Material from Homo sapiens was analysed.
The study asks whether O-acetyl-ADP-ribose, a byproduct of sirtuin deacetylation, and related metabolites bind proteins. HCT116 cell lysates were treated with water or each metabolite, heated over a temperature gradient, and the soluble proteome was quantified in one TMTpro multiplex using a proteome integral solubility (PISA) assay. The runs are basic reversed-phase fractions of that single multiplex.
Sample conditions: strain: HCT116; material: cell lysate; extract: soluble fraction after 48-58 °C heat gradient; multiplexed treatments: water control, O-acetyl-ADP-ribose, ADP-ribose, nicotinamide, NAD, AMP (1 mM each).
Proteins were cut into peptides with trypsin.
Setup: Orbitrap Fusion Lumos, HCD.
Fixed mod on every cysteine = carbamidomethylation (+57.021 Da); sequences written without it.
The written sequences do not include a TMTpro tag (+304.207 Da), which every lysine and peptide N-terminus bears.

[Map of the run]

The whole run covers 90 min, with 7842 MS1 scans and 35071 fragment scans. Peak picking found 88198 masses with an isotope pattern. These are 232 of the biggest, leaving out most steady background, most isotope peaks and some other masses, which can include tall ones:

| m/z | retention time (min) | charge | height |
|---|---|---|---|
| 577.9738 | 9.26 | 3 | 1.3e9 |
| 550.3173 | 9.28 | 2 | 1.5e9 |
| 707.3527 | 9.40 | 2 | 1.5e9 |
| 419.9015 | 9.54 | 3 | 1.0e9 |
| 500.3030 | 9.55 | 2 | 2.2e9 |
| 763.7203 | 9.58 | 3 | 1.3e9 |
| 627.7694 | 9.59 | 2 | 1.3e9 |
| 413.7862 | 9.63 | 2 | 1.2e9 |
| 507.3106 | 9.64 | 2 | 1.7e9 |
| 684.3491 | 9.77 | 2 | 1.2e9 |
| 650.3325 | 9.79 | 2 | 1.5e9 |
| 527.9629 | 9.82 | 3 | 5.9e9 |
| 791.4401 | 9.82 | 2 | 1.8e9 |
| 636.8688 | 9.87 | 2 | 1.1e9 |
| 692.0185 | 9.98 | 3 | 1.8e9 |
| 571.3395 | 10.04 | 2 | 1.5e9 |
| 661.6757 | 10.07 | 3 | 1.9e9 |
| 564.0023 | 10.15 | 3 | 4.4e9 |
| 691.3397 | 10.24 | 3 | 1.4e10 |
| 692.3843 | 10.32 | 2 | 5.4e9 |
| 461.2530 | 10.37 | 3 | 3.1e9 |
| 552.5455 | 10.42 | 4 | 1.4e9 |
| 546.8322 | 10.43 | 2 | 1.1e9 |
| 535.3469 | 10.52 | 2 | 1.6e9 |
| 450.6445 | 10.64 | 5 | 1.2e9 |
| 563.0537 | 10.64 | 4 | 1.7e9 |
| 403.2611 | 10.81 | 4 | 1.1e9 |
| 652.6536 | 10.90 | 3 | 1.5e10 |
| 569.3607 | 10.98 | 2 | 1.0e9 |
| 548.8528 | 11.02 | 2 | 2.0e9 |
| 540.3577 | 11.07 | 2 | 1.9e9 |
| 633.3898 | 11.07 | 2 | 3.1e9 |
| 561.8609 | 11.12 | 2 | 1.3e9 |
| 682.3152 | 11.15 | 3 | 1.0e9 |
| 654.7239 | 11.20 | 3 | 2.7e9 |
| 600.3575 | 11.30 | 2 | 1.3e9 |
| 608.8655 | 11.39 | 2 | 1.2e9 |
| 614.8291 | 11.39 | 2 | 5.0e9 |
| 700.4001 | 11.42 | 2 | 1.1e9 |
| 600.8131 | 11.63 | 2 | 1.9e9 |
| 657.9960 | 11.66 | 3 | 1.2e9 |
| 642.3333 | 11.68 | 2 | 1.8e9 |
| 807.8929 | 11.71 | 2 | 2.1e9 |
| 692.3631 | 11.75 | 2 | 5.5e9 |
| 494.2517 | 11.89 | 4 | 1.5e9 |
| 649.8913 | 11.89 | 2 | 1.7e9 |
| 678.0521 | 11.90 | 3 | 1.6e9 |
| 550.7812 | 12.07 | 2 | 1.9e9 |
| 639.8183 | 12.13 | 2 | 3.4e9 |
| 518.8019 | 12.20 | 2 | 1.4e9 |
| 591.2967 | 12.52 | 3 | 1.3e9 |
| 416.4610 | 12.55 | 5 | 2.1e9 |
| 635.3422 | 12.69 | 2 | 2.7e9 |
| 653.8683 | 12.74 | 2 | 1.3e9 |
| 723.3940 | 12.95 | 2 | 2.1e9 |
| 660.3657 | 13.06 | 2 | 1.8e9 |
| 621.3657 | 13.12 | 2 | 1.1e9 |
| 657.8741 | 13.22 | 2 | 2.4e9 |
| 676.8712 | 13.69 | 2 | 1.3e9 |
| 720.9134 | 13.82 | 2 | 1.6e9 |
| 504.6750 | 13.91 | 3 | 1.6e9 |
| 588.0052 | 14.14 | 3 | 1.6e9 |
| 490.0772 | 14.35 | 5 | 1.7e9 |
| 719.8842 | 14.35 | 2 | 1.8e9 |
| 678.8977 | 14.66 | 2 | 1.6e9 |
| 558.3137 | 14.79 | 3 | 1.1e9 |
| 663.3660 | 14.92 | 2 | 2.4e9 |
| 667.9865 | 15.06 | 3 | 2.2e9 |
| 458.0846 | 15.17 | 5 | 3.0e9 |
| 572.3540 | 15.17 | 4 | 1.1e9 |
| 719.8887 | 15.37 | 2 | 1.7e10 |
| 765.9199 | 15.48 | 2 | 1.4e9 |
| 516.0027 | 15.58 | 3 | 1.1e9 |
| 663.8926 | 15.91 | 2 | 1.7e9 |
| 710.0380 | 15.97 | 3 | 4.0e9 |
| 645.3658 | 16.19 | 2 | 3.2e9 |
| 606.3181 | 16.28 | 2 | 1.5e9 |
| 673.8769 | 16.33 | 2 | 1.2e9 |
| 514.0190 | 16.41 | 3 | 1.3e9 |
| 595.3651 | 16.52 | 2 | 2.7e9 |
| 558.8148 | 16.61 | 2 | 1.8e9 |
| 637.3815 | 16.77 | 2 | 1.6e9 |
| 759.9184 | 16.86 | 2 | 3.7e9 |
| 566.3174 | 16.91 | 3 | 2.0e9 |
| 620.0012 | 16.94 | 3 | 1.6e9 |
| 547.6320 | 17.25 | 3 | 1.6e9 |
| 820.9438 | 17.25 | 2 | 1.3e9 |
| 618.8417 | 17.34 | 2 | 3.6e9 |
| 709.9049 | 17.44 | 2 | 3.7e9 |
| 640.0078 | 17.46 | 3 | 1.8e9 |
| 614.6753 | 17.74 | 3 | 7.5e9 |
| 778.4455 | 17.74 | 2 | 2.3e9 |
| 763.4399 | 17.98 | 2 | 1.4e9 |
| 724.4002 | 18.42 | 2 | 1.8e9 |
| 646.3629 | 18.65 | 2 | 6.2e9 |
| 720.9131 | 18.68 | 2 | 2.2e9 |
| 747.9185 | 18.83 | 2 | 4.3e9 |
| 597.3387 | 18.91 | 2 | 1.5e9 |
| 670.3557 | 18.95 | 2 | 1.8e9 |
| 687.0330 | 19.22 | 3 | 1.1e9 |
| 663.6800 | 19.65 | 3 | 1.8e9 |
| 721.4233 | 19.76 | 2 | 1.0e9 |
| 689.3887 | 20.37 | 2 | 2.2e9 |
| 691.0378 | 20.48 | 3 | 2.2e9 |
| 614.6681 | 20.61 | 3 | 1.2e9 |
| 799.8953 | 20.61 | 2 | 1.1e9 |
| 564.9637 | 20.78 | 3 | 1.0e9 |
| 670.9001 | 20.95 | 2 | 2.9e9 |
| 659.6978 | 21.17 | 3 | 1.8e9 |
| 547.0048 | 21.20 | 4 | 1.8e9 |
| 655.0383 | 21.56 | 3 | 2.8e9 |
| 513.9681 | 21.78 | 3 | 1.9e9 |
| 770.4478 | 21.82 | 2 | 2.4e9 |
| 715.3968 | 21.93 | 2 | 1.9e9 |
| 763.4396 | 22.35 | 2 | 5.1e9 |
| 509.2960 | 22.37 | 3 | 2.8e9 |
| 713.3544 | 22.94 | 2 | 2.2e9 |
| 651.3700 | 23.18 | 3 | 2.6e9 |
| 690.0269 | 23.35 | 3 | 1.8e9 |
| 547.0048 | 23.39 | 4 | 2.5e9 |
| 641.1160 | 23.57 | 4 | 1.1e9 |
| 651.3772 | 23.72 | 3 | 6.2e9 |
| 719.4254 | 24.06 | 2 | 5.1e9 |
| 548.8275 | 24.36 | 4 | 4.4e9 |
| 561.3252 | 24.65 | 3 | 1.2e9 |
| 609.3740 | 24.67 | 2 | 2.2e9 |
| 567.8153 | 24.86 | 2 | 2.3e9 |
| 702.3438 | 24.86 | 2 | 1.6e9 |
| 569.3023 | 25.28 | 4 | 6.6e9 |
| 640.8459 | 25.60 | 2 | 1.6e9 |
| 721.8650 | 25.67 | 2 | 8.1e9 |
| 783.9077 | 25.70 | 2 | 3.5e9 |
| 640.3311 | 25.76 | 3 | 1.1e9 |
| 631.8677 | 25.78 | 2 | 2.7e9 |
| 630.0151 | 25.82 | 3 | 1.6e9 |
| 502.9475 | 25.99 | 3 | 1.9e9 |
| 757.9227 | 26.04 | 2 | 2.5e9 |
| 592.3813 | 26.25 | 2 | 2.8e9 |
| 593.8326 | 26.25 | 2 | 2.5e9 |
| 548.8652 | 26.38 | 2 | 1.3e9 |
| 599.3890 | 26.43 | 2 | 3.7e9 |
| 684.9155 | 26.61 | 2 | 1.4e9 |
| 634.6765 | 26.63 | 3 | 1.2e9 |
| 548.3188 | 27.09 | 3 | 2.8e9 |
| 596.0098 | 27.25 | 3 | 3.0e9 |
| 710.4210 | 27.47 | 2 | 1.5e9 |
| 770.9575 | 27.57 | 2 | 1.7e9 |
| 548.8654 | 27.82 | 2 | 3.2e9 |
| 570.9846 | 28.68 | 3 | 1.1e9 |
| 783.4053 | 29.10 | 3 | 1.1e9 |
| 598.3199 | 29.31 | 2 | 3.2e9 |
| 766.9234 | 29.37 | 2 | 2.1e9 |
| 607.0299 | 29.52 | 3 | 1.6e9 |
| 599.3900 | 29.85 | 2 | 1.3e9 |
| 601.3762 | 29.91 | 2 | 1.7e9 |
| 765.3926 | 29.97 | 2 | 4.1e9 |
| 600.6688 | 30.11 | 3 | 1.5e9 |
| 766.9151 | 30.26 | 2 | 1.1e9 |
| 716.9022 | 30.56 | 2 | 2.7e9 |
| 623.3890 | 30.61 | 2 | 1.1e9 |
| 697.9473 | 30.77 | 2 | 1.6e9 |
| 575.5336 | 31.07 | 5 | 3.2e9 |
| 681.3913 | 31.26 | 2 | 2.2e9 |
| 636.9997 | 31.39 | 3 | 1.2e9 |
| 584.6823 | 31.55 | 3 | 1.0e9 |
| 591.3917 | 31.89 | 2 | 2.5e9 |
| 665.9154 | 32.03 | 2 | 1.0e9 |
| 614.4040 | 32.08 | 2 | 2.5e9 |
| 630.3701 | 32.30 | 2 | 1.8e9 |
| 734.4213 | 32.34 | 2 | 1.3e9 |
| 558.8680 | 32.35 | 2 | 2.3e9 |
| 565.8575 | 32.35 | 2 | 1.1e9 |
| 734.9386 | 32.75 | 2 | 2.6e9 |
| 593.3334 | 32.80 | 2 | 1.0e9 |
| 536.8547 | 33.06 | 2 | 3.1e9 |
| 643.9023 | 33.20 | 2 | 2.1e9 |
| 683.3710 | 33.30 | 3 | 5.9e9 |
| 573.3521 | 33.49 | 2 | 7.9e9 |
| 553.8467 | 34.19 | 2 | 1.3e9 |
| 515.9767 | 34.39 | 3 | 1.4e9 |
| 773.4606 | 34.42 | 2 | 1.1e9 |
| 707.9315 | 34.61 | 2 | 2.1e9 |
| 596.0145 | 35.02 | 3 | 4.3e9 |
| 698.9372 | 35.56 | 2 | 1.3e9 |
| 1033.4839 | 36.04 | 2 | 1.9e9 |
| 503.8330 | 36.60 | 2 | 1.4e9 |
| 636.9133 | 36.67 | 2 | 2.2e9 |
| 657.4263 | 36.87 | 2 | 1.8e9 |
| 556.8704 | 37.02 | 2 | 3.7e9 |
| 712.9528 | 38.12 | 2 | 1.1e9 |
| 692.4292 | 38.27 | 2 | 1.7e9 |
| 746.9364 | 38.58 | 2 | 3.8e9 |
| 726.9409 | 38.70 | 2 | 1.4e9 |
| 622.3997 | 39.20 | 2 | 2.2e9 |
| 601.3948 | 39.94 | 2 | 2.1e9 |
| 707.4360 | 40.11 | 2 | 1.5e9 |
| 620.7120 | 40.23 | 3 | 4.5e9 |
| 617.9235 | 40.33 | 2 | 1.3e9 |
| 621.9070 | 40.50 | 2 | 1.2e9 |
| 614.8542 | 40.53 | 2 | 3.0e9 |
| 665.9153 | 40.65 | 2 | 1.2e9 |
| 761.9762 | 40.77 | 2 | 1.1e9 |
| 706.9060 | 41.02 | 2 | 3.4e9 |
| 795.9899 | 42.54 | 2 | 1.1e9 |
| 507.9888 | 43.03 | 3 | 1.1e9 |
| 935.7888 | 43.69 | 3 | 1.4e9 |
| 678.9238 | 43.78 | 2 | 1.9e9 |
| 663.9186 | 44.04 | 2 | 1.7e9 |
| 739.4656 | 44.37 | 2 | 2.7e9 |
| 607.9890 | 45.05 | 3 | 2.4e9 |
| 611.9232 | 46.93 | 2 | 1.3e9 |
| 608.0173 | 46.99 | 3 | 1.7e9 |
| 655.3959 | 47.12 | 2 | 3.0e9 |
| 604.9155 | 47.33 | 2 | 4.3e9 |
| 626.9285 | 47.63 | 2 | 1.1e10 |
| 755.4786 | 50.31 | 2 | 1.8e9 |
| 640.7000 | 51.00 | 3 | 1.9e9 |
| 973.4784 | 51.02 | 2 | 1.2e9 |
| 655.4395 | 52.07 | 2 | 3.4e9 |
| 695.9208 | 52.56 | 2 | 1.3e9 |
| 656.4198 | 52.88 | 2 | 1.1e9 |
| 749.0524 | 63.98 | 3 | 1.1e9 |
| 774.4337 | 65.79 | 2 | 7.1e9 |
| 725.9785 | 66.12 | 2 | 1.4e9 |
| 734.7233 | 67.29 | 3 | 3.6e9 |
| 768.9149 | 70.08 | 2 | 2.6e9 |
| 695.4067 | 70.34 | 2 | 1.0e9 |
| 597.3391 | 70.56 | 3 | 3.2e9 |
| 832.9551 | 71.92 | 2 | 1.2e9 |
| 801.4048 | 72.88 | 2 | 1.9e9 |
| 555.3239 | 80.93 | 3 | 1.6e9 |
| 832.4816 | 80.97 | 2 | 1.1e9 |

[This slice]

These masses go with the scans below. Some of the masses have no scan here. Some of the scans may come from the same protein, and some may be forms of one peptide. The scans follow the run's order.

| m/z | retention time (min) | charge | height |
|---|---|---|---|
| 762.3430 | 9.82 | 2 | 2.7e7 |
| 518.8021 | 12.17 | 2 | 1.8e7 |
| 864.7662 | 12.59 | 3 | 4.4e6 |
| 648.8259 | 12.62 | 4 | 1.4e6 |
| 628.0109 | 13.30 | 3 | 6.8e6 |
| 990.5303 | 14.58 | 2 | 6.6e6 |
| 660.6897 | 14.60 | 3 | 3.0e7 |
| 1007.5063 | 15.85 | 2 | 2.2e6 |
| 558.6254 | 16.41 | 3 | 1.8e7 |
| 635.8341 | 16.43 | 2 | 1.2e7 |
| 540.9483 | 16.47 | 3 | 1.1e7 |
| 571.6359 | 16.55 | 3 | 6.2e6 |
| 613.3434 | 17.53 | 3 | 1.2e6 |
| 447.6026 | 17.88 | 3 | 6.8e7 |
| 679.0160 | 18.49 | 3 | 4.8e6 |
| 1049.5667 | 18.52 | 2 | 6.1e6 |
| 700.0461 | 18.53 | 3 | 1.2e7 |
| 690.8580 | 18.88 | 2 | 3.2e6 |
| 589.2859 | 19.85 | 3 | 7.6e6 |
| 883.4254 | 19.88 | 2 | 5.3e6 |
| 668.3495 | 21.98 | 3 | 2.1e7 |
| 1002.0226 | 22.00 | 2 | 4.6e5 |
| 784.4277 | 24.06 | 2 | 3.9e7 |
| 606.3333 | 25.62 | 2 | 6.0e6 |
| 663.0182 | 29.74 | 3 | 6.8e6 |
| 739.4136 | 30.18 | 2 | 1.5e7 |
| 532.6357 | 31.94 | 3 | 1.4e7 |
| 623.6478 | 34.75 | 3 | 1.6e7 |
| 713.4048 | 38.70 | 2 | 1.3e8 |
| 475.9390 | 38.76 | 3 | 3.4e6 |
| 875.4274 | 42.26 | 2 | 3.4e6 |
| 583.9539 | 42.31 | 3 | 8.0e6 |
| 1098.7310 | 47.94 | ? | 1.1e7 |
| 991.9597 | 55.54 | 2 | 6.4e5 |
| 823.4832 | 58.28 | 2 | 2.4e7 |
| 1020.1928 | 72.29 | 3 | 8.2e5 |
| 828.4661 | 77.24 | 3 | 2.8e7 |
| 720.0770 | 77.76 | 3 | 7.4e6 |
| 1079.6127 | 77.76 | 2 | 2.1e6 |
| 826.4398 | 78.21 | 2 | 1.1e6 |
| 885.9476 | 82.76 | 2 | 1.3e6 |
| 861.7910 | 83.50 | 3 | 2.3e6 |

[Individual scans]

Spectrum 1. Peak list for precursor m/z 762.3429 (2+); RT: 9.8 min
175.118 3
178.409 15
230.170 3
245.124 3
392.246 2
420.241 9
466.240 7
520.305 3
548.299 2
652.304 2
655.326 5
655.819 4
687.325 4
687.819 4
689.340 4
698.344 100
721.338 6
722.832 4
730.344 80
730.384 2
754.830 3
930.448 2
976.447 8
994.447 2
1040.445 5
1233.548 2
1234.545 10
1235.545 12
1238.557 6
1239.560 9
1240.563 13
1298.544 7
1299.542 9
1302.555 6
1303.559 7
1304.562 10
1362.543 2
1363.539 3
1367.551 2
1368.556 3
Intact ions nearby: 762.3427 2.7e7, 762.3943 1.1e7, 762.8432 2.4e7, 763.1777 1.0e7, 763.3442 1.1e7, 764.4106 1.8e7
Candidate: DQM(ox)SM(ox)EGFSR
P(correct): 0.90
Peaks accounted for: 175.118 y1, 466.240 y4, 420.241 b1, 548.299 b2, 245.124 y2-NH3, 994.447 b6-CH4SO, 1040.445 b6-H2O, 392.246 a1, 520.305 a2, 730.344 precursor-CH4SO++

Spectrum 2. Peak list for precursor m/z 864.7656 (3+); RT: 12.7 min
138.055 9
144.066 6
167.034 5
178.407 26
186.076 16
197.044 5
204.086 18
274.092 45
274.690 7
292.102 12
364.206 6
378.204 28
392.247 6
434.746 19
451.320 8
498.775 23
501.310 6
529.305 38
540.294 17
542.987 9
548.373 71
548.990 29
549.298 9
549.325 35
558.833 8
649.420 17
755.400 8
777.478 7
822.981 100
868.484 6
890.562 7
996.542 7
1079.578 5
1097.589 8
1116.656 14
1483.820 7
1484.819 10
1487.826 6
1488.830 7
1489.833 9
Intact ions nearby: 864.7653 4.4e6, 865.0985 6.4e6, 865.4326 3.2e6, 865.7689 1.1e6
Candidate: SHPELQTPK and O-linked sugar of composition HexNAc1Hex1NeuAc2 (+947.323 Da), position not fixed by the fragments
P(correct): 0.90
Peaks accounted for: 451.320 y1, 548.373 y2, 274.690 y2++, 649.420 y3, 777.478 y4, 890.562 y5, 1116.656 y7, 558.833 y7++, 392.247 b1, 529.305 b2, 755.400 b4, 378.204 b4++, 868.484 b5, 434.746 b5++, 996.542 b6, 498.775 b6++, 1097.589 b7, 549.298 b7++, 1079.578 b7-H2O, 540.294 b7-H2O++, 501.310 a2, 138.055 HexNAc fragment, 144.066 HexNAc fragment, 186.076 HexNAc-H2O, 204.086 HexNAc, 274.092 NeuAc-H2O, 292.102 NeuAc, 548.990 Y0+++, 822.981 Y0++, 549.325 Y0+++ 13C

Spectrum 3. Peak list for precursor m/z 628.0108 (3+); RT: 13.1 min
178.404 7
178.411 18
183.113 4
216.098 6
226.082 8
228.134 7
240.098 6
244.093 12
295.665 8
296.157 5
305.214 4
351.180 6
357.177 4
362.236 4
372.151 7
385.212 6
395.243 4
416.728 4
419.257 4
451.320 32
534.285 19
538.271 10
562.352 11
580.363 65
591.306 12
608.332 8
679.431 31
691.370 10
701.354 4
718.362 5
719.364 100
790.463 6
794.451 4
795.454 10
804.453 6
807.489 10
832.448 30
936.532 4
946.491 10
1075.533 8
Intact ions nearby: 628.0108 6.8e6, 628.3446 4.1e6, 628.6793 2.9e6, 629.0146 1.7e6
Candidate: GGDGQINEQVEK
P(correct): 0.99
Peaks accounted for: 451.320 y1, 580.363 y2, 679.431 y3, 807.489 y4, 936.532 y5, 362.236 b1, 419.257 b2, 534.285 b3, 591.306 b4, 719.364 b5, 832.448 b6, 946.491 b7, 1075.533 b8, 562.352 y2-H2O, 790.463 y4-NH3, 395.243 y4-H2O++, 701.354 b5-H2O, 691.370 a5, 804.453 a6, 216.098 NE-CO internal, 226.082 NE-H2O internal, 228.134 IN internal, 244.093 NE internal, 357.177 INE internal, 372.151 NEQ internal, 305.214 tag ion

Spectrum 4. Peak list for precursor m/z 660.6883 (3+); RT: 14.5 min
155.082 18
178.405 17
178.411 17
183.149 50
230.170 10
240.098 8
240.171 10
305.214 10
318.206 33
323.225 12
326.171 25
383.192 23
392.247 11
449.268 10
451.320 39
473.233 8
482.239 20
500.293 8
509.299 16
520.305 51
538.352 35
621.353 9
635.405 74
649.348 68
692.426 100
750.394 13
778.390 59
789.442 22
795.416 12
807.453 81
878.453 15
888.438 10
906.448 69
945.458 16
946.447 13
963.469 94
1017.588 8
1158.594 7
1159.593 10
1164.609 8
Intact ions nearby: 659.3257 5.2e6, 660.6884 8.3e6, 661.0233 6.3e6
Candidate: SGAEEQGPIDGPSK
P(correct): 0.99
Peaks accounted for: 451.320 y1, 538.352 y2, 635.405 y3, 318.206 y3++, 692.426 y4, 807.453 y5, 1017.588 y7, 509.299 y7++, 392.247 b1, 449.268 b2, 520.305 b3, 649.348 b4, 778.390 b5, 906.448 b6, 963.469 b7, 789.442 y5-H2O, 500.293 y7-H2O++, 888.438 b6-H2O, 945.458 b7-H2O, 946.447 b7-NH3, 621.353 a4, 750.394 a5, 878.453 a6, 155.082 GP internal, 326.171 PID internal, 383.192 GPID internal, 305.214 tag ion

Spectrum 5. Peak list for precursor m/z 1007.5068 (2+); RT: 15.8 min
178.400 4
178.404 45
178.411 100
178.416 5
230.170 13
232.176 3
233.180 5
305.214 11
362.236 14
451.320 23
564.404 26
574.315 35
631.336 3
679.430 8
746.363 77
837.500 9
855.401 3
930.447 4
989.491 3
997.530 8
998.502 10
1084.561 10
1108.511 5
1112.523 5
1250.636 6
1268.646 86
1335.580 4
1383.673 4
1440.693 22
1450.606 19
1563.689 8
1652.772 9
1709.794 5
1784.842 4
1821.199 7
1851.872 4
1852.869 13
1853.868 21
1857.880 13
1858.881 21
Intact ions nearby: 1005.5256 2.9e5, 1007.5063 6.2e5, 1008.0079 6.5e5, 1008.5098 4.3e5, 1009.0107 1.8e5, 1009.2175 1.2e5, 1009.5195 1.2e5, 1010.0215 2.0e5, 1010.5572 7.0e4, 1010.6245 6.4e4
Candidate: GPDGDPSSCGTDLK
P(correct): 0.99
Peaks accounted for: 451.320 y1, 564.404 y2, 679.430 y3, 837.500 y5, 997.530 y6, 1084.561 y7, 1268.646 y9, 1383.673 y10, 1440.693 y11, 1652.772 y13, 362.236 b1, 574.315 b3, 631.336 b4, 746.363 b5, 930.447 b7, 1335.580 b11, 1450.606 b12, 1563.689 b13, 1250.636 y9-H2O, 998.502 precursor-H2O++, 305.214 tag ion

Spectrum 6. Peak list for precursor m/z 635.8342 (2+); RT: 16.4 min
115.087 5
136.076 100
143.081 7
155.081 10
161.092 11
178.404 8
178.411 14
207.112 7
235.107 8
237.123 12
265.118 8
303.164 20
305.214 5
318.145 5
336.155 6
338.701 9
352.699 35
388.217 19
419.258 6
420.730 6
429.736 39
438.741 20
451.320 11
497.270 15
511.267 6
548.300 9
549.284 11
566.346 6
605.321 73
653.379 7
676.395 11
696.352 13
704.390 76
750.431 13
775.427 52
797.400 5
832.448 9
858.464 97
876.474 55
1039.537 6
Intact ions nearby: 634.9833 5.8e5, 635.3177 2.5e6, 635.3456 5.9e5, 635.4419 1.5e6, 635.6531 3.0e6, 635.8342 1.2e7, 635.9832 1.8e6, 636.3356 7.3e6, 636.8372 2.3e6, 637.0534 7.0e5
Candidate: NEGVATYAAA
P(correct): 0.99
Peaks accounted for: 161.092 y2, 419.258 b1, 548.300 b2, 605.321 b3, 704.390 b4, 775.427 b5, 876.474 b6, 1039.537 b7, 143.081 y2-H2O, 858.464 b6-H2O, 676.395 a4, 207.112 YA-CO internal, 235.107 YA internal, 237.123 TY-CO internal, 265.118 TY internal, 318.145 ATY-H2O internal, 336.155 ATY internal, 136.076 Imm-Y, 305.214 tag ion

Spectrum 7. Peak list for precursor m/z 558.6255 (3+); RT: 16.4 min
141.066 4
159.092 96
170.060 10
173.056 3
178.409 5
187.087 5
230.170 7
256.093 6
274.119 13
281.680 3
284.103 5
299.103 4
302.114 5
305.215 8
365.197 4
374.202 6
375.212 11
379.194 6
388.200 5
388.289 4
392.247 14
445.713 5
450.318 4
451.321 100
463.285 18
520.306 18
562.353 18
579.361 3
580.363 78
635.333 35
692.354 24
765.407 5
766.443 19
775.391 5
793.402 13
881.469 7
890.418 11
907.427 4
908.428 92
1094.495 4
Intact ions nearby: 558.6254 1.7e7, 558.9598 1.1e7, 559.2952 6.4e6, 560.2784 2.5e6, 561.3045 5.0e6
Candidate: SAGDGTDWEK
P(correct): 0.99
Peaks accounted for: 451.321 y1, 580.363 y2, 766.443 y3, 881.469 y4, 392.247 b1, 463.285 b2, 520.306 b3, 635.333 b4, 692.354 b5, 793.402 b6, 908.428 b7, 562.353 y2-H2O, 281.680 y2-H2O++, 375.212 y3-NH3++, 775.391 b6-H2O, 890.418 b7-H2O, 765.407 a6, 173.056 GD internal, 274.119 DW-CO internal, 302.114 DW internal, 159.092 Imm-W, 305.215 tag ion

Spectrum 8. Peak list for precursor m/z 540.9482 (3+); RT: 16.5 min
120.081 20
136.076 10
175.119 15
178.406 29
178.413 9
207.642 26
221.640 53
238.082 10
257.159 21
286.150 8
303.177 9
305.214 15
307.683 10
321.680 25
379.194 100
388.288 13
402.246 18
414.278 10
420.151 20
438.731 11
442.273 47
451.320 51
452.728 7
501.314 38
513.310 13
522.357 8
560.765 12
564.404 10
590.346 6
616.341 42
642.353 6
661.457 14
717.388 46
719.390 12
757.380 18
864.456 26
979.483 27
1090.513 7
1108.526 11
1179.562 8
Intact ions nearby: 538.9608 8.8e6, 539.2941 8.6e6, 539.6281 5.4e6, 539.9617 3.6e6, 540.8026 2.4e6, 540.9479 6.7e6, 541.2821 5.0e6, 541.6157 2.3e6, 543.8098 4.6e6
Candidate: HAEDFTDVVQR
P(correct): 0.99
Peaks accounted for: 175.119 y1, 303.177 y2, 402.246 y3, 501.314 y4, 616.341 y5, 717.388 y6, 864.456 y7, 979.483 y8, 1108.526 y9, 1179.562 y10, 442.273 b1, 221.640 b1++, 513.310 b2, 257.159 b2++, 642.353 b3, 321.680 b3++, 757.380 b4, 379.194 b4++, 452.728 b5++, 560.765 b7++, 286.150 y2-NH3, 1090.513 y9-H2O, 414.278 a1, 120.081 Imm-F, 305.214 tag ion

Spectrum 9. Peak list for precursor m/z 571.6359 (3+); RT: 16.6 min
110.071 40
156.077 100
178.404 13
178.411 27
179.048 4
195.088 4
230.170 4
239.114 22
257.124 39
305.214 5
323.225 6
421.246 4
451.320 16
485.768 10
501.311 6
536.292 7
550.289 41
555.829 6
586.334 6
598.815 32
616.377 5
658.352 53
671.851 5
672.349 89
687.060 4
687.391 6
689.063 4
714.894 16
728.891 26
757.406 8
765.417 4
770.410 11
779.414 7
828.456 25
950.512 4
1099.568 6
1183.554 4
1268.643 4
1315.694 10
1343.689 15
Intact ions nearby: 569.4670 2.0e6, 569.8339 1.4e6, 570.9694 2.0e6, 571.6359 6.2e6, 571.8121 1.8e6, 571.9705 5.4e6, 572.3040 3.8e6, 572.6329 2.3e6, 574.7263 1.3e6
Candidate: GRPPEEEPFITH
P(correct): 0.99
Peaks accounted for: 156.077 y1, 257.124 y2, 421.246 b5++, 485.768 b6++, 1099.568 b7, 550.289 b7++, 598.815 b8++, 1343.689 b9, 672.349 b9++, 728.891 b10++, 779.414 b11++, 239.114 y2-H2O, 501.311 b2-NH3, 770.410 b11-H2O++, 1315.694 a9, 110.071 Imm-H, 305.214 tag ion

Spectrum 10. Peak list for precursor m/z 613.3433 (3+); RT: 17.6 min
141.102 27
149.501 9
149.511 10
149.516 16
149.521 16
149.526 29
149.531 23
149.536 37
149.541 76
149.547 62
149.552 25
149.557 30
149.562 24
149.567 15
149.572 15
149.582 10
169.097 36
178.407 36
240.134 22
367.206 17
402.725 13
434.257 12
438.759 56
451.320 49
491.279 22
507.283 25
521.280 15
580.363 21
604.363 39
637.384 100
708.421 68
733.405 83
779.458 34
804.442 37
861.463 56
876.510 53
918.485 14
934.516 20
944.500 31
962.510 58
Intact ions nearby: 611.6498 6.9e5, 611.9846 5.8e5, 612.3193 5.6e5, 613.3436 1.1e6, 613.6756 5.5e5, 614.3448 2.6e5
Candidate: EGLEAGTPAAGEK
P(correct): 0.99
Peaks accounted for: 451.320 y1, 580.363 y2, 637.384 y3, 708.421 y4, 779.458 y5, 876.510 y6, 438.759 y6++, 434.257 b1, 491.279 b2, 604.363 b3, 733.405 b4, 804.442 b5, 861.463 b6, 962.510 b7, 944.500 b7-H2O, 934.516 a7, 141.102 PA-CO internal, 169.097 PA internal, 240.134 PAA internal

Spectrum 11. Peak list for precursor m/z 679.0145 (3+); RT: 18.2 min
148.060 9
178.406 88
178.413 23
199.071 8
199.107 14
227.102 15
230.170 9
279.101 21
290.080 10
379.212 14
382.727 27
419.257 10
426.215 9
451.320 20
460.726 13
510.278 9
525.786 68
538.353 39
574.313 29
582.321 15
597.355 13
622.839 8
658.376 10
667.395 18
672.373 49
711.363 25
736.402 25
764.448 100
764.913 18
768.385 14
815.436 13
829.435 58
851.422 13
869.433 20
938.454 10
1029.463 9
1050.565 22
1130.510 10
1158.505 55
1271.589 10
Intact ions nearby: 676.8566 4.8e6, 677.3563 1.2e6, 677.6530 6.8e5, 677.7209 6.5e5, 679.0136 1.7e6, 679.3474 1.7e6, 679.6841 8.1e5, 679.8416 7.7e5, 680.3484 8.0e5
Candidate: NYEGTCEIPESK
P(correct): 0.99
Peaks accounted for: 451.320 y1, 538.353 y2, 667.395 y3, 764.448 y4, 382.727 y4++, 419.257 b1, 582.321 b2, 711.363 b3, 768.385 b4, 869.433 b5, 1029.463 b6, 1158.505 b7, 1271.589 b8, 851.422 b5-H2O, 1130.510 a7

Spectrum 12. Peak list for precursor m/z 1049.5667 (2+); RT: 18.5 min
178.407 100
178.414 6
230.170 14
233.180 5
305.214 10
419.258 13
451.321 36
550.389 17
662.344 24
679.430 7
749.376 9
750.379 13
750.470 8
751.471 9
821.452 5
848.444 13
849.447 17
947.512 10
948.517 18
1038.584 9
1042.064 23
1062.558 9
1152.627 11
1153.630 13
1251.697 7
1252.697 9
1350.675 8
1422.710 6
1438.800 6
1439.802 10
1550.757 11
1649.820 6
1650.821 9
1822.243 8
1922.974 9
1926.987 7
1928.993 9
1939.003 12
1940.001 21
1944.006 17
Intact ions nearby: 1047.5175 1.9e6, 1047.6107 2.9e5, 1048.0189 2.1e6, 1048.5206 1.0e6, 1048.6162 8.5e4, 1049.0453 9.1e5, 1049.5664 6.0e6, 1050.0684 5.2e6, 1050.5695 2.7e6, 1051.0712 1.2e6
Candidate: NQDSVVNGTEAEVK
P(correct): 0.99
Peaks accounted for: 451.321 y1, 550.389 y2, 679.430 y3, 750.470 y4, 419.258 b1, 662.344 b3, 749.376 b4, 848.444 b5, 947.512 b6, 305.214 tag ion

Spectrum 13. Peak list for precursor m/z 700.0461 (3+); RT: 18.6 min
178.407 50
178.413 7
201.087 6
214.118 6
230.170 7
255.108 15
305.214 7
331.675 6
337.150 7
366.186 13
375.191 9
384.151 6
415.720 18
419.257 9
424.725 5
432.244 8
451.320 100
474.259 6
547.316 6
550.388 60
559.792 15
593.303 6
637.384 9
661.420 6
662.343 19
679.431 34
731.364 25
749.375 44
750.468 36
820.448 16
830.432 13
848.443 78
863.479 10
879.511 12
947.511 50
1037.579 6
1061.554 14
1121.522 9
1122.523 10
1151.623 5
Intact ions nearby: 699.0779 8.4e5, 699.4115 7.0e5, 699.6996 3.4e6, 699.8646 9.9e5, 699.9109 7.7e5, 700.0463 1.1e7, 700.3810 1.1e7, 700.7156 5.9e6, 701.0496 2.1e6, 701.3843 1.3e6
The same neutral mass as scan 12, in a different charge state and at about the same time. Shared peaks include scan 12's b3, b4, b5, b6, y1, y2, y3 and y4.
Candidate: NQDSVVNGTEAEVK
P(correct): 0.99
Peaks accounted for: 451.320 y1, 550.388 y2, 679.431 y3, 750.468 y4, 879.511 y5, 1037.579 y7, 1151.623 y8, 419.257 b1, 547.316 b2, 662.343 b3, 749.375 b4, 848.443 b5, 947.511 b6, 1061.554 b7, 661.420 y3-H2O, 731.364 b4-H2O, 830.432 b5-H2O, 820.448 a5, 201.087 EA internal, 214.118 VN internal, 305.214 tag ion

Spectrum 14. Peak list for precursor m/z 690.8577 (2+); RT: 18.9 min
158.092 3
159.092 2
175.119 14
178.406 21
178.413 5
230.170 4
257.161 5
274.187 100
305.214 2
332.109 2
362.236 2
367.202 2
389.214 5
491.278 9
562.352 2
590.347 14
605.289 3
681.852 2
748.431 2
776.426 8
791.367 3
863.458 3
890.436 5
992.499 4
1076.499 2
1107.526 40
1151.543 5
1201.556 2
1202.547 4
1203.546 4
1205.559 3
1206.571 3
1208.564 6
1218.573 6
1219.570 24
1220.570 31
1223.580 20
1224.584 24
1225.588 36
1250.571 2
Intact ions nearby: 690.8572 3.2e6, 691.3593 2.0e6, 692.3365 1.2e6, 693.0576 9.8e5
Candidate: GEVWSEDVR
P(correct): 0.99
Peaks accounted for: 175.119 y1, 274.187 y2, 389.214 y3, 605.289 y5, 791.367 y6, 890.436 y7, 362.236 b1, 491.278 b2, 590.347 b3, 776.426 b4, 863.458 b5, 992.499 b6, 1107.526 b7, 158.092 y1-NH3, 257.161 y2-NH3, 562.352 a3, 748.431 a4, 681.852 precursor-H2O++, 332.109 SED internal, 159.092 Imm-W, 305.214 tag ion

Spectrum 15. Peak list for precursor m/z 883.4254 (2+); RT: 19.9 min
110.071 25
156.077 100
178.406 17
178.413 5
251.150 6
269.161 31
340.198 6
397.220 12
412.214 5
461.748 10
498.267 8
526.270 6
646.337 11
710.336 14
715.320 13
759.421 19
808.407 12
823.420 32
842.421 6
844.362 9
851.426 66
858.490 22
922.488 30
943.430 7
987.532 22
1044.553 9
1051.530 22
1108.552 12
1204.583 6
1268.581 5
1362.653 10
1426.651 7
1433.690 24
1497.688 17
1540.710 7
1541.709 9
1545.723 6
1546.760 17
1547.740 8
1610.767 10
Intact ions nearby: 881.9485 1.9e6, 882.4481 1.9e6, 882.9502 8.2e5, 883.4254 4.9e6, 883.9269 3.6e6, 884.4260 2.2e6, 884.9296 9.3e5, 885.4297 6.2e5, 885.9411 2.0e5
Candidate: M(ox)EEIVEGCTGALH
P(correct): 0.99
Peaks accounted for: 156.077 y1, 269.161 y2, 340.198 y3, 397.220 y4, 498.267 y5, 715.320 y7, 844.362 y8, 943.430 y9, 710.336 b3, 823.420 b4, 922.488 b5, 1051.530 b6, 1108.552 b7, 1268.581 b8, 1426.651 b10, 1497.688 b11, 1610.767 b12, 251.150 y2-H2O, 646.337 b3-CH4SO, 759.421 b4-CH4SO, 858.490 b5-CH4SO, 987.532 b6-CH4SO, 1044.553 b7-CH4SO, 1204.583 b8-CH4SO, 1362.653 b10-CH4SO, 1433.690 b11-CH4SO, 851.426 precursor-CH4SO++, 110.071 Imm-H

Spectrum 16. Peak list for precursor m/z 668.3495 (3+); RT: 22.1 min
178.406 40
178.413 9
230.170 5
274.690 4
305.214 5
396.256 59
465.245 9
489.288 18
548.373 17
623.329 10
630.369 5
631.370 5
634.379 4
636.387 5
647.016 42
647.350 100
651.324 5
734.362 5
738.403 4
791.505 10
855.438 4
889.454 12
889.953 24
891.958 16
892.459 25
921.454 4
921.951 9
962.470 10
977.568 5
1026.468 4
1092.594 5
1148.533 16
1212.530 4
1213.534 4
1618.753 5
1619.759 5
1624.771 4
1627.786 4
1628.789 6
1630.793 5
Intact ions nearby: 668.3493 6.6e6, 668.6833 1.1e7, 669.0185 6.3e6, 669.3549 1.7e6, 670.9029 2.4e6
Candidate: CWM(ox)IDADSRPK
P(correct): 0.99
Peaks accounted for: 548.373 y2, 274.690 y2++, 791.505 y4, 396.256 y4++, 977.568 y6, 489.288 y6++, 1092.594 y7, 465.245 b1, 651.324 b2, 1026.468 b5, 1212.530 b7, 734.362 b3-CH4SO, 962.470 b5-CH4SO, 1148.533 b7-CH4SO, 623.329 a2, 647.016 precursor-CH4SO+++, 305.214 tag ion, 1213.534 b7 13C

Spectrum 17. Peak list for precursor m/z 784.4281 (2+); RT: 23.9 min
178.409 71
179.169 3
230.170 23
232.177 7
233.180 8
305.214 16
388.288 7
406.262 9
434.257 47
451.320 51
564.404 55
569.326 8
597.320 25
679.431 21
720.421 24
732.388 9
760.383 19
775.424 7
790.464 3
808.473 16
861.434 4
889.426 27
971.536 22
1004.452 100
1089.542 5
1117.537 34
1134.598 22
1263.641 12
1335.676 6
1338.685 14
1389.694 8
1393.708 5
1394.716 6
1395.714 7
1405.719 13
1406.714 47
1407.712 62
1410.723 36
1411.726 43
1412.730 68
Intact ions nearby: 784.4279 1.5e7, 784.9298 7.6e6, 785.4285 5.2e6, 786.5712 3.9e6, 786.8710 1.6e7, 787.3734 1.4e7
Candidate: EYYEDIK
P(correct): 0.99
Peaks accounted for: 451.320 y1, 564.404 y2, 679.431 y3, 808.473 y4, 971.536 y5, 1134.598 y6, 434.257 b1, 597.320 b2, 760.383 b3, 889.426 b4, 1004.452 b5, 1117.537 b6, 790.464 y4-H2O, 406.262 a1, 569.326 a2, 732.388 a3, 861.434 a4, 1089.542 a6, 775.424 precursor-H2O++, 305.214 tag ion

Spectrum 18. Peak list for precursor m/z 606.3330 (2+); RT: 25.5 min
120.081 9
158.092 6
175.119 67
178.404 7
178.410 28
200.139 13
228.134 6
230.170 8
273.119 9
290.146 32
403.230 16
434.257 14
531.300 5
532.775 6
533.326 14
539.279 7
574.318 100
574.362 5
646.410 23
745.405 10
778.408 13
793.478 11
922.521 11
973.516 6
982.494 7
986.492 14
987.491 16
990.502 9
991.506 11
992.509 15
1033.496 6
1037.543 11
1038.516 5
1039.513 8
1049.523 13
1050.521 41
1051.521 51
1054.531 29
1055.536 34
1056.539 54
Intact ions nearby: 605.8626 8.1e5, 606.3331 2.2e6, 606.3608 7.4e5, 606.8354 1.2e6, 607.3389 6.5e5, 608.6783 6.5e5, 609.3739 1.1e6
Candidate: EVLFEDR
P(correct): 0.99
Peaks accounted for: 175.119 y1, 290.146 y2, 778.408 y6, 434.257 b1, 533.326 b2, 646.410 b3, 793.478 b4, 922.521 b5, 1037.543 b6, 158.092 y1-NH3, 273.119 y2-NH3, 120.081 Imm-F

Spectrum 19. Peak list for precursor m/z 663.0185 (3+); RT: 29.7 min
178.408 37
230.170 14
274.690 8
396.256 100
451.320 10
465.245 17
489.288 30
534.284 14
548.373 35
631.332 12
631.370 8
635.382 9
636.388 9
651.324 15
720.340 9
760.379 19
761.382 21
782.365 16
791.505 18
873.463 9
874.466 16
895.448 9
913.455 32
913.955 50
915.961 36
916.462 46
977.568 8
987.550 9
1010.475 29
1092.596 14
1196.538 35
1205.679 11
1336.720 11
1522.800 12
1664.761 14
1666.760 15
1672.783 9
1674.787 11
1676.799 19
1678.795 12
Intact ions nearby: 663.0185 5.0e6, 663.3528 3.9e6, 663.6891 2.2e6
Relative to scan 16, this peptide measures about 15.99 Da lighter. Shared peaks include scan 16's b2, y2, y2++, y4, y4++, y6, y6++ and y7. Moved by the same mass: that scan's b5 to 1010.475, b7 to 1196.538.
Candidate: CWMIDADSRPK
P(correct): 0.99
Peaks accounted for: 451.320 y1, 548.373 y2, 274.690 y2++, 791.505 y4, 396.256 y4++, 977.568 y6, 489.288 y6++, 1092.596 y7, 1205.679 y8, 1336.720 y9, 1522.800 y10, 465.245 b1, 651.324 b2, 782.365 b3, 895.448 b4, 1010.475 b5, 1196.538 b7, 720.340 b9++

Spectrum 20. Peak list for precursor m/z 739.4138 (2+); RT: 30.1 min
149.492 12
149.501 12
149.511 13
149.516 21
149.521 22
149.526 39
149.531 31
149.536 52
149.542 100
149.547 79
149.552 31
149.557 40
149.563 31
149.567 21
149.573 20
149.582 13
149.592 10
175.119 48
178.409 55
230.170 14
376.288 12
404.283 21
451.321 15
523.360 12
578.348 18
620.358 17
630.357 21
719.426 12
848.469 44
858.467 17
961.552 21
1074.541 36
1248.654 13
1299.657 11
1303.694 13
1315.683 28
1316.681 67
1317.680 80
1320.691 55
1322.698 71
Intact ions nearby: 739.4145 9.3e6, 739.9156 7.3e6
Candidate: VSEVEIINDR
P(correct): 0.99
Peaks accounted for: 175.119 y1, 630.357 y5, 858.467 y7, 1074.541 y9, 404.283 b1, 620.358 b3, 719.426 b4, 848.469 b5, 961.552 b6, 1303.694 b9, 376.288 a1

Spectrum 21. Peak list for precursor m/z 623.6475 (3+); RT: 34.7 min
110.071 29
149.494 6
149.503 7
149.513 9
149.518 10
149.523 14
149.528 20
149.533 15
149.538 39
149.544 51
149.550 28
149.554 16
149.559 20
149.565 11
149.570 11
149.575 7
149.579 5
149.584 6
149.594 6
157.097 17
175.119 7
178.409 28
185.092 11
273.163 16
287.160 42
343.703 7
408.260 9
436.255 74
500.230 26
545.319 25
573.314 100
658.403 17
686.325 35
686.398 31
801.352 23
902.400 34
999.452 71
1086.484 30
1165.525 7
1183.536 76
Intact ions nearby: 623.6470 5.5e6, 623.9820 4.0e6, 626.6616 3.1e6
Candidate: MHLPSPTDSNFYR
P(correct): 0.99
Peaks accounted for: 175.119 y1, 686.325 y5, 801.352 y6, 902.400 y7, 999.452 y8, 500.230 y8++, 1086.484 y9, 1183.536 y10, 436.255 b1, 573.314 b2, 287.160 b2++, 686.398 b3, 343.703 b3++, 1165.525 y10-H2O, 408.260 a1, 545.319 a2, 658.403 a3, 157.097 PS-CO internal, 185.092 PS internal, 110.071 Imm-H

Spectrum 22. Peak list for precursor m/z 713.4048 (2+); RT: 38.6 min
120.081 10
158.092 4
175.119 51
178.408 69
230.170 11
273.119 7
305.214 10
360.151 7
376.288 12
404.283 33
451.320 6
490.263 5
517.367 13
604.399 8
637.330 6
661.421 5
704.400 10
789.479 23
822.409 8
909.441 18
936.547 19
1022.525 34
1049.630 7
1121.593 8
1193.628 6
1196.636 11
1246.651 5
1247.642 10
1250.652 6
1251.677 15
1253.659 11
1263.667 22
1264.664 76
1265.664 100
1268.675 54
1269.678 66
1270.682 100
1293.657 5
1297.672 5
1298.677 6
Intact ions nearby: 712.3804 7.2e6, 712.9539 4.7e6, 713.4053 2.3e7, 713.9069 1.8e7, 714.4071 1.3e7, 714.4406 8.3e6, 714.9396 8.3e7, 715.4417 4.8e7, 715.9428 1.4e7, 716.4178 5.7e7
Candidate: VISGQFLSDR
P(correct): 0.99
Peaks accounted for: 175.119 y1, 490.263 y4, 637.330 y5, 822.409 y7, 909.441 y8, 1022.525 y9, 404.283 b1, 517.367 b2, 604.399 b3, 661.421 b4, 789.479 b5, 936.547 b6, 1049.630 b7, 158.092 y1-NH3, 273.119 y2-NH3, 360.151 y3-NH3, 376.288 a1, 704.400 precursor-H2O++, 120.081 Imm-F, 305.214 tag ion

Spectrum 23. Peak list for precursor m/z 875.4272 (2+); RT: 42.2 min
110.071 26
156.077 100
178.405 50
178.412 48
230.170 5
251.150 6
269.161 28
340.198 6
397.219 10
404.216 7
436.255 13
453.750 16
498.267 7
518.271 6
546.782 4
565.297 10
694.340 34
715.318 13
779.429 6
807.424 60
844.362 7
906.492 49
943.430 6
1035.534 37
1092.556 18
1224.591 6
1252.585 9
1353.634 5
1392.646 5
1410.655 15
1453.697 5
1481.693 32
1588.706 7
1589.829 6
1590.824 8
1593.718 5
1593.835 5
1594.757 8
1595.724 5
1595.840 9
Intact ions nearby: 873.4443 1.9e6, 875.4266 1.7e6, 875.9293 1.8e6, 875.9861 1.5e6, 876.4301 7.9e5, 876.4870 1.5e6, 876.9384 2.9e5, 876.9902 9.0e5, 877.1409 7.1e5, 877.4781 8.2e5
Relative to scan 15, the neutral mass is about 16.00 Da lighter. Shared peaks include that scan's y1, y2, y3, y4, y5, y7, y8 and y9. Shifted by that mass: that scan's b3 to 694.340, b4 to 807.424, b5 to 906.492, b6 to 1035.534, b7 to 1092.556.
Candidate: MEEIVEGCTGALH
P(correct): 0.99
Peaks accounted for: 156.077 y1, 269.161 y2, 340.198 y3, 397.219 y4, 498.267 y5, 715.318 y7, 844.362 y8, 943.430 y9, 436.255 b1, 565.297 b2, 694.340 b3, 807.424 b4, 906.492 b5, 1035.534 b6, 1092.556 b7, 1252.585 b8, 1353.634 b9, 1410.655 b10, 1481.693 b11, 251.150 y2-H2O, 1392.646 b10-H2O, 779.429 a4, 1224.591 a8, 1453.697 a11, 110.071 Imm-H

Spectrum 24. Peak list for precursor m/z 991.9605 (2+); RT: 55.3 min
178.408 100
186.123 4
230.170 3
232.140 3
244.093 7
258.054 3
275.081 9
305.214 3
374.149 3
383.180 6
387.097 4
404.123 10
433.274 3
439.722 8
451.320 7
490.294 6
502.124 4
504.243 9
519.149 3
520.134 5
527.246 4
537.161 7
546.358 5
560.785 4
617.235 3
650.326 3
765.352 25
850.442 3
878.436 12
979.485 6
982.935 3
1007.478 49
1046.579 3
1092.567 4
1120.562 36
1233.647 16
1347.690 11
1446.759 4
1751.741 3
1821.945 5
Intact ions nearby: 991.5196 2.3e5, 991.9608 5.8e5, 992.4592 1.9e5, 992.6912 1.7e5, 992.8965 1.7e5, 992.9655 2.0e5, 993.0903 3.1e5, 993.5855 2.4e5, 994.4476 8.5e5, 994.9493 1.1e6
Candidate: not identified

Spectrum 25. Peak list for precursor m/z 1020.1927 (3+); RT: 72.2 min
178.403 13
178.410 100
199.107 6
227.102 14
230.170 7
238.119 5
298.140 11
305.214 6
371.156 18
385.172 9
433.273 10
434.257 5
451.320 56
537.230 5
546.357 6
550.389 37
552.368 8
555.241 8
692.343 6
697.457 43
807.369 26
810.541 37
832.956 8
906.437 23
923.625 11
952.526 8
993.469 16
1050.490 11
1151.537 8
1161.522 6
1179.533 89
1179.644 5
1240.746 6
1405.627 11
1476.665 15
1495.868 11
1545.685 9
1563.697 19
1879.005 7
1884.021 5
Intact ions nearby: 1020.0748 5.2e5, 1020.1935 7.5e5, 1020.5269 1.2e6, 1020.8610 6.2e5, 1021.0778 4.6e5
Candidate: EEEDVSGEPEASPSADTTILFVK
P(correct): 0.99
Peaks accounted for: 451.320 y1, 550.389 y2, 697.457 y3, 810.541 y4, 923.625 y5, 1240.746 y8, 1495.868 y11, 434.257 b1, 692.343 b3, 807.369 b4, 906.437 b5, 993.469 b6, 1050.490 b7, 1179.533 b8, 1405.627 b10, 1476.665 b11, 1563.697 b12, 1161.522 b8-H2O, 1545.685 b12-H2O, 1151.537 a8, 199.107 EP-CO internal, 227.102 EP internal, 298.140 PEA internal, 371.156 SGEP internal, 385.172 PEAS internal, 305.214 tag ion

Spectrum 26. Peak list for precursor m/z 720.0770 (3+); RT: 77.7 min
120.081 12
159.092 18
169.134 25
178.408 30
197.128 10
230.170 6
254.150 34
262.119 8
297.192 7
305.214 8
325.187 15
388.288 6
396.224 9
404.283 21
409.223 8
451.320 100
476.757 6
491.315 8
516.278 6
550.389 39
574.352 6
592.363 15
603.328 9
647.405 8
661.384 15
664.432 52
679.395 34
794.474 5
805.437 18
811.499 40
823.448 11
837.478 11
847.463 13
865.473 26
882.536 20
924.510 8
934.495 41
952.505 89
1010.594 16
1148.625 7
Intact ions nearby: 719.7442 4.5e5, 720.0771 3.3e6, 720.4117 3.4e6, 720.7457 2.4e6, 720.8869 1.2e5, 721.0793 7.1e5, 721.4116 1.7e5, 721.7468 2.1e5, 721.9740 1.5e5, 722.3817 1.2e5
Candidate: VSTSWSPVGAAFNVK
P(correct): 0.99
Peaks accounted for: 451.320 y1, 550.389 y2, 664.432 y3, 811.499 y4, 882.536 y5, 1010.594 y7, 404.283 b1, 491.315 b2, 592.363 b3, 679.395 b4, 865.473 b5, 952.505 b6, 1148.625 b8, 647.405 y3-NH3, 794.474 y4-NH3, 574.352 b3-H2O, 661.384 b4-H2O, 847.463 b5-H2O, 934.495 b6-H2O, 837.478 a5, 924.510 a6, 169.134 PV-CO internal, 197.128 PV internal, 254.150 PVG internal, 262.119 FN internal, 325.187 PVGA internal, 396.224 PVGAA internal, 120.081 Imm-F, 159.092 Imm-W, 305.214 tag ion

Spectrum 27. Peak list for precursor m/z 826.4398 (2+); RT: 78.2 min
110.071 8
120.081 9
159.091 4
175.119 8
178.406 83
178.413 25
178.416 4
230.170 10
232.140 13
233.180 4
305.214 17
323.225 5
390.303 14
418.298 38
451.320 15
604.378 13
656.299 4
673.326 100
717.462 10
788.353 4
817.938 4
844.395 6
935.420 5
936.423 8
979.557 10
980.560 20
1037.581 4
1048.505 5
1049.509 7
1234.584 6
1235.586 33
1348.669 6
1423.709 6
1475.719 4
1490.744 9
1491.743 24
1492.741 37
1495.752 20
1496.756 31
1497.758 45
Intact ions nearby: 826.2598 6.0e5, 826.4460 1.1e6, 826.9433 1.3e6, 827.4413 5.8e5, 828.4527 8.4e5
Candidate: IWIFDGPTGEGR
P(correct): 0.99
Peaks accounted for: 175.119 y1, 232.140 y2, 673.326 y7, 788.353 y8, 935.420 y9, 1048.505 y10, 1234.584 y11, 418.298 b1, 604.378 b2, 717.462 b3, 979.557 b5, 656.299 y7-NH3, 390.303 a1, 120.081 Imm-F, 159.091 Imm-W, 305.214 tag ion, 1049.509 y10 13C

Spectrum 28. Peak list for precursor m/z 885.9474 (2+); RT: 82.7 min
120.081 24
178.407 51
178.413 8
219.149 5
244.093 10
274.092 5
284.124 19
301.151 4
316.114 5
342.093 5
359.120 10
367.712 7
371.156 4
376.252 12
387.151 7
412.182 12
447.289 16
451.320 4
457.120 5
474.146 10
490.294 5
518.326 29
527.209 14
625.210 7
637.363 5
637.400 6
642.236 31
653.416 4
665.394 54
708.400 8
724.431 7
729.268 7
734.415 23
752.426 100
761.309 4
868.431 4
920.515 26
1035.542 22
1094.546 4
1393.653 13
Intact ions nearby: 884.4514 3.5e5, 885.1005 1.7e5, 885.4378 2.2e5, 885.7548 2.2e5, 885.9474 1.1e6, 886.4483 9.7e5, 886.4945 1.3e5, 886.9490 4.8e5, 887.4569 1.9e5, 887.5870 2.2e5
Candidate: AAAFSPADQDDFVI
P(correct): 0.99
Peaks accounted for: 376.252 b1, 447.289 b2, 518.326 b3, 665.394 b4, 752.426 b5, 920.515 b7, 1035.542 b8, 1393.653 b11, 734.415 b5-H2O, 637.400 a4, 724.431 a5, 244.093 DQ internal, 284.124 PAD internal, 359.120 DQD internal, 371.156 SPAD internal, 412.182 PADQ internal, 474.146 DQDD internal, 527.209 PADQD internal, 642.236 PADQDD internal, 120.081 Imm-F

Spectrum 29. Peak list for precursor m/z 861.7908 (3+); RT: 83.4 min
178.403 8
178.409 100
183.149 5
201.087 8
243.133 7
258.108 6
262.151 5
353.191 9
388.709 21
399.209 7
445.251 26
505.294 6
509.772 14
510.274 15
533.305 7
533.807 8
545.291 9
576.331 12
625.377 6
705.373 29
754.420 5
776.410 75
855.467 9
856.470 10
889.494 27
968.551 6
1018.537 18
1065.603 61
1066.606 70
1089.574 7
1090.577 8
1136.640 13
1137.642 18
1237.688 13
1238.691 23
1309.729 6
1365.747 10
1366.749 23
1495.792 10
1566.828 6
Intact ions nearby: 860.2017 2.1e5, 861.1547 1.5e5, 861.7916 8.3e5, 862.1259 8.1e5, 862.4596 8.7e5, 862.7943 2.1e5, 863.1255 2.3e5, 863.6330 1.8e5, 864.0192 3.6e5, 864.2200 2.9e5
Candidate: EAAEAIEAEGATAPLTELLHSR
P(correct): 0.99
Peaks accounted for: 262.151 y2, 399.209 y3, 625.377 y5, 754.420 y6, 855.467 y7, 968.551 y8, 1065.603 y9, 533.305 y9++, 1136.640 y10, 1237.688 y11, 1365.747 y13, 505.294 b2, 576.331 b3, 705.373 b4, 776.410 b5, 889.494 b6, 1018.537 b7, 1089.574 b8, 201.087 AE internal, 243.133 IE internal, 258.108 AEG internal, 533.807 y9++ 13C, 856.470 y7 13C, 1066.606 y9 13C, 1090.577 b8 13C, 1137.642 y10 13C

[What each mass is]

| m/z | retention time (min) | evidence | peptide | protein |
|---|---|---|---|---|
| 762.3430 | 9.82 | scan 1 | DQM(ox)SM(ox)EGFSR | PLCB3 |
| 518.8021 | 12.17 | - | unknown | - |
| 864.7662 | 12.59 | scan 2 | SHPELQTPK, carrying O-linked sugar of composition HexNAc1Hex1NeuAc2 (+947.323 Da) at an undetermined site | TGOLN2 |
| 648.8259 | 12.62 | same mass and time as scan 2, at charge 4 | SHPELQTPK with O-linked sugar of composition HexNAc1Hex1NeuAc2 (+947.323 Da) (unlocalised) | TGOLN2 |
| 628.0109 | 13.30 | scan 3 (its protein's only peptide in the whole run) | GGDGQINEQVEK | PEX14 (rests on one peptide) |
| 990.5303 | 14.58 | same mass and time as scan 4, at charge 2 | SGAEEQGPIDGPSK | TGOLN2 |
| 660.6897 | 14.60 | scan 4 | SGAEEQGPIDGPSK | TGOLN2 |
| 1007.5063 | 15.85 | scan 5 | GPDGDPSSCGTDLK | RSBN1 |
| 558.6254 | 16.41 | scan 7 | SAGDGTDWEK | STRN |
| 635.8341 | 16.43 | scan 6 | NEGVATYAAA | CTNNB1 |
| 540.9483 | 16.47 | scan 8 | HAEDFTDVVQR | RSBN1 |
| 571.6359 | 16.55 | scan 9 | GRPPEEEPFITH | PLCB3 |
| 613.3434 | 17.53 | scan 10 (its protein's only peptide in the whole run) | EGLEAGTPAAGEK | MED24 (rests on one peptide) |
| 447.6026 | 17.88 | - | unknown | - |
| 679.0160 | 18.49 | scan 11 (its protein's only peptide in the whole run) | NYEGTCEIPESK | NFATC3 (rests on one peptide) |
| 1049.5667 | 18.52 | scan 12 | NQDSVVNGTEAEVK | STRN |
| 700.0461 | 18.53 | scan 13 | NQDSVVNGTEAEVK | STRN |
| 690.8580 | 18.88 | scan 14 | GEVWSEDVR | MIPEP |
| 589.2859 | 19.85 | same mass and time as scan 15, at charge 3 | M(ox)EEIVEGCTGALH | CTNNB1 (or a close relative) |
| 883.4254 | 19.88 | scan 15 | M(ox)EEIVEGCTGALH | CTNNB1 (or a close relative) |
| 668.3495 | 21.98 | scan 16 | CWM(ox)IDADSRPK | EGFR (or a close relative) |
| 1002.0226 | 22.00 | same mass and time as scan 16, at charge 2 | CWM(ox)IDADSRPK | EGFR (or a close relative) |
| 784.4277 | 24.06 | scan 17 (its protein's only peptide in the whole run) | EYYEDIK | LDAH (rests on one peptide) |
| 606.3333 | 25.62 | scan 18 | EVLFEDR | RSBN1 |
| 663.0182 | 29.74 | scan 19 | CWMIDADSRPK | EGFR (or a close relative) |
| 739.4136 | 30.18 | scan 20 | VSEVEIINDR | LSM12 |
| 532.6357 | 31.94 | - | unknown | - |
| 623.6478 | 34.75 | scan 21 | MHLPSPTDSNFYR | EGFR |
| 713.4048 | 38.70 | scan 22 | VISGQFLSDR | PLCB3 |
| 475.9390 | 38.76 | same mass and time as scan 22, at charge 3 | VISGQFLSDR | PLCB3 |
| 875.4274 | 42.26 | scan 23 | MEEIVEGCTGALH | CTNNB1 (or a close relative) |
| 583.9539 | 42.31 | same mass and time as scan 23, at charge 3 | MEEIVEGCTGALH | CTNNB1 (or a close relative) |
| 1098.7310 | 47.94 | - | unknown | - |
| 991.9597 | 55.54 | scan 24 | unknown | - |
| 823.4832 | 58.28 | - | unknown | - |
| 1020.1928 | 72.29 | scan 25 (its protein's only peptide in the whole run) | EEEDVSGEPEASPSADTTILFVK | SSR1 (rests on one peptide) |
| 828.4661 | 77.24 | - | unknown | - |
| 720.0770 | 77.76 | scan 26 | VSTSWSPVGAAFNVK | MIPEP |
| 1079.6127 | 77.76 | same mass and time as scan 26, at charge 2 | VSTSWSPVGAAFNVK | MIPEP |
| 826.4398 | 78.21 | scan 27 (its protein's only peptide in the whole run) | IWIFDGPTGEGR | WDR36 (rests on one peptide) |
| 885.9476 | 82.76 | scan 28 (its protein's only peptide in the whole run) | AAAFSPADQDDFVI | SH3BP4 (rests on one peptide) |
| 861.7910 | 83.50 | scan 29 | EAAEAIEAEGATAPLTELLHSR | CTNNB1 |

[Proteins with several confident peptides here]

- Scans 1, 9 and 22: 3 peptides of 1-phosphatidylinositol 4,5-bisphosphate phosphodiesterase beta-3 (PLCB3, Q01970). These scans cover residues 289-298, 368-379 and 732-741 of its 1234 residues.
- Scans 2 and 4: 2 peptides of Trans-Golgi network integral membrane protein 2 (TGOLN2, O43493). These scans cover residues 126-134 and 224-237 of its 437 residues.
- Scans 5, 8 and 18: 3 peptides of Lysine-specific demethylase 9 (RSBN1, Q5VWQ0). These scans cover residues 199-212, 572-578 and 623-633 of its 802 residues.
- Scans 6, 15, 23 and 29: 3 peptides of Catenin beta-1 (CTNNB1, P35222). These scans cover residues 566-578 and 626-657 of its 781 residues. 1 of the peptides could also come from a close relative.
- Scans 7, 12 and 13: 2 peptides of Striatin (STRN, O43815). These scans cover residues 201-214 and 303-312 of its 780 residues.
- Scans 14 and 26: 2 peptides of Mitochondrial intermediate peptidase (MIPEP, Q99797). These scans cover residues 36-50 and 410-418 of its 713 residues.
- Scans 16, 19 and 21: 2 peptides of Epidermal growth factor receptor (EGFR, P00533). These scans cover residues 950-960 and 987-999 of its 1210 residues. 1 of the peptides could also come from a close relative.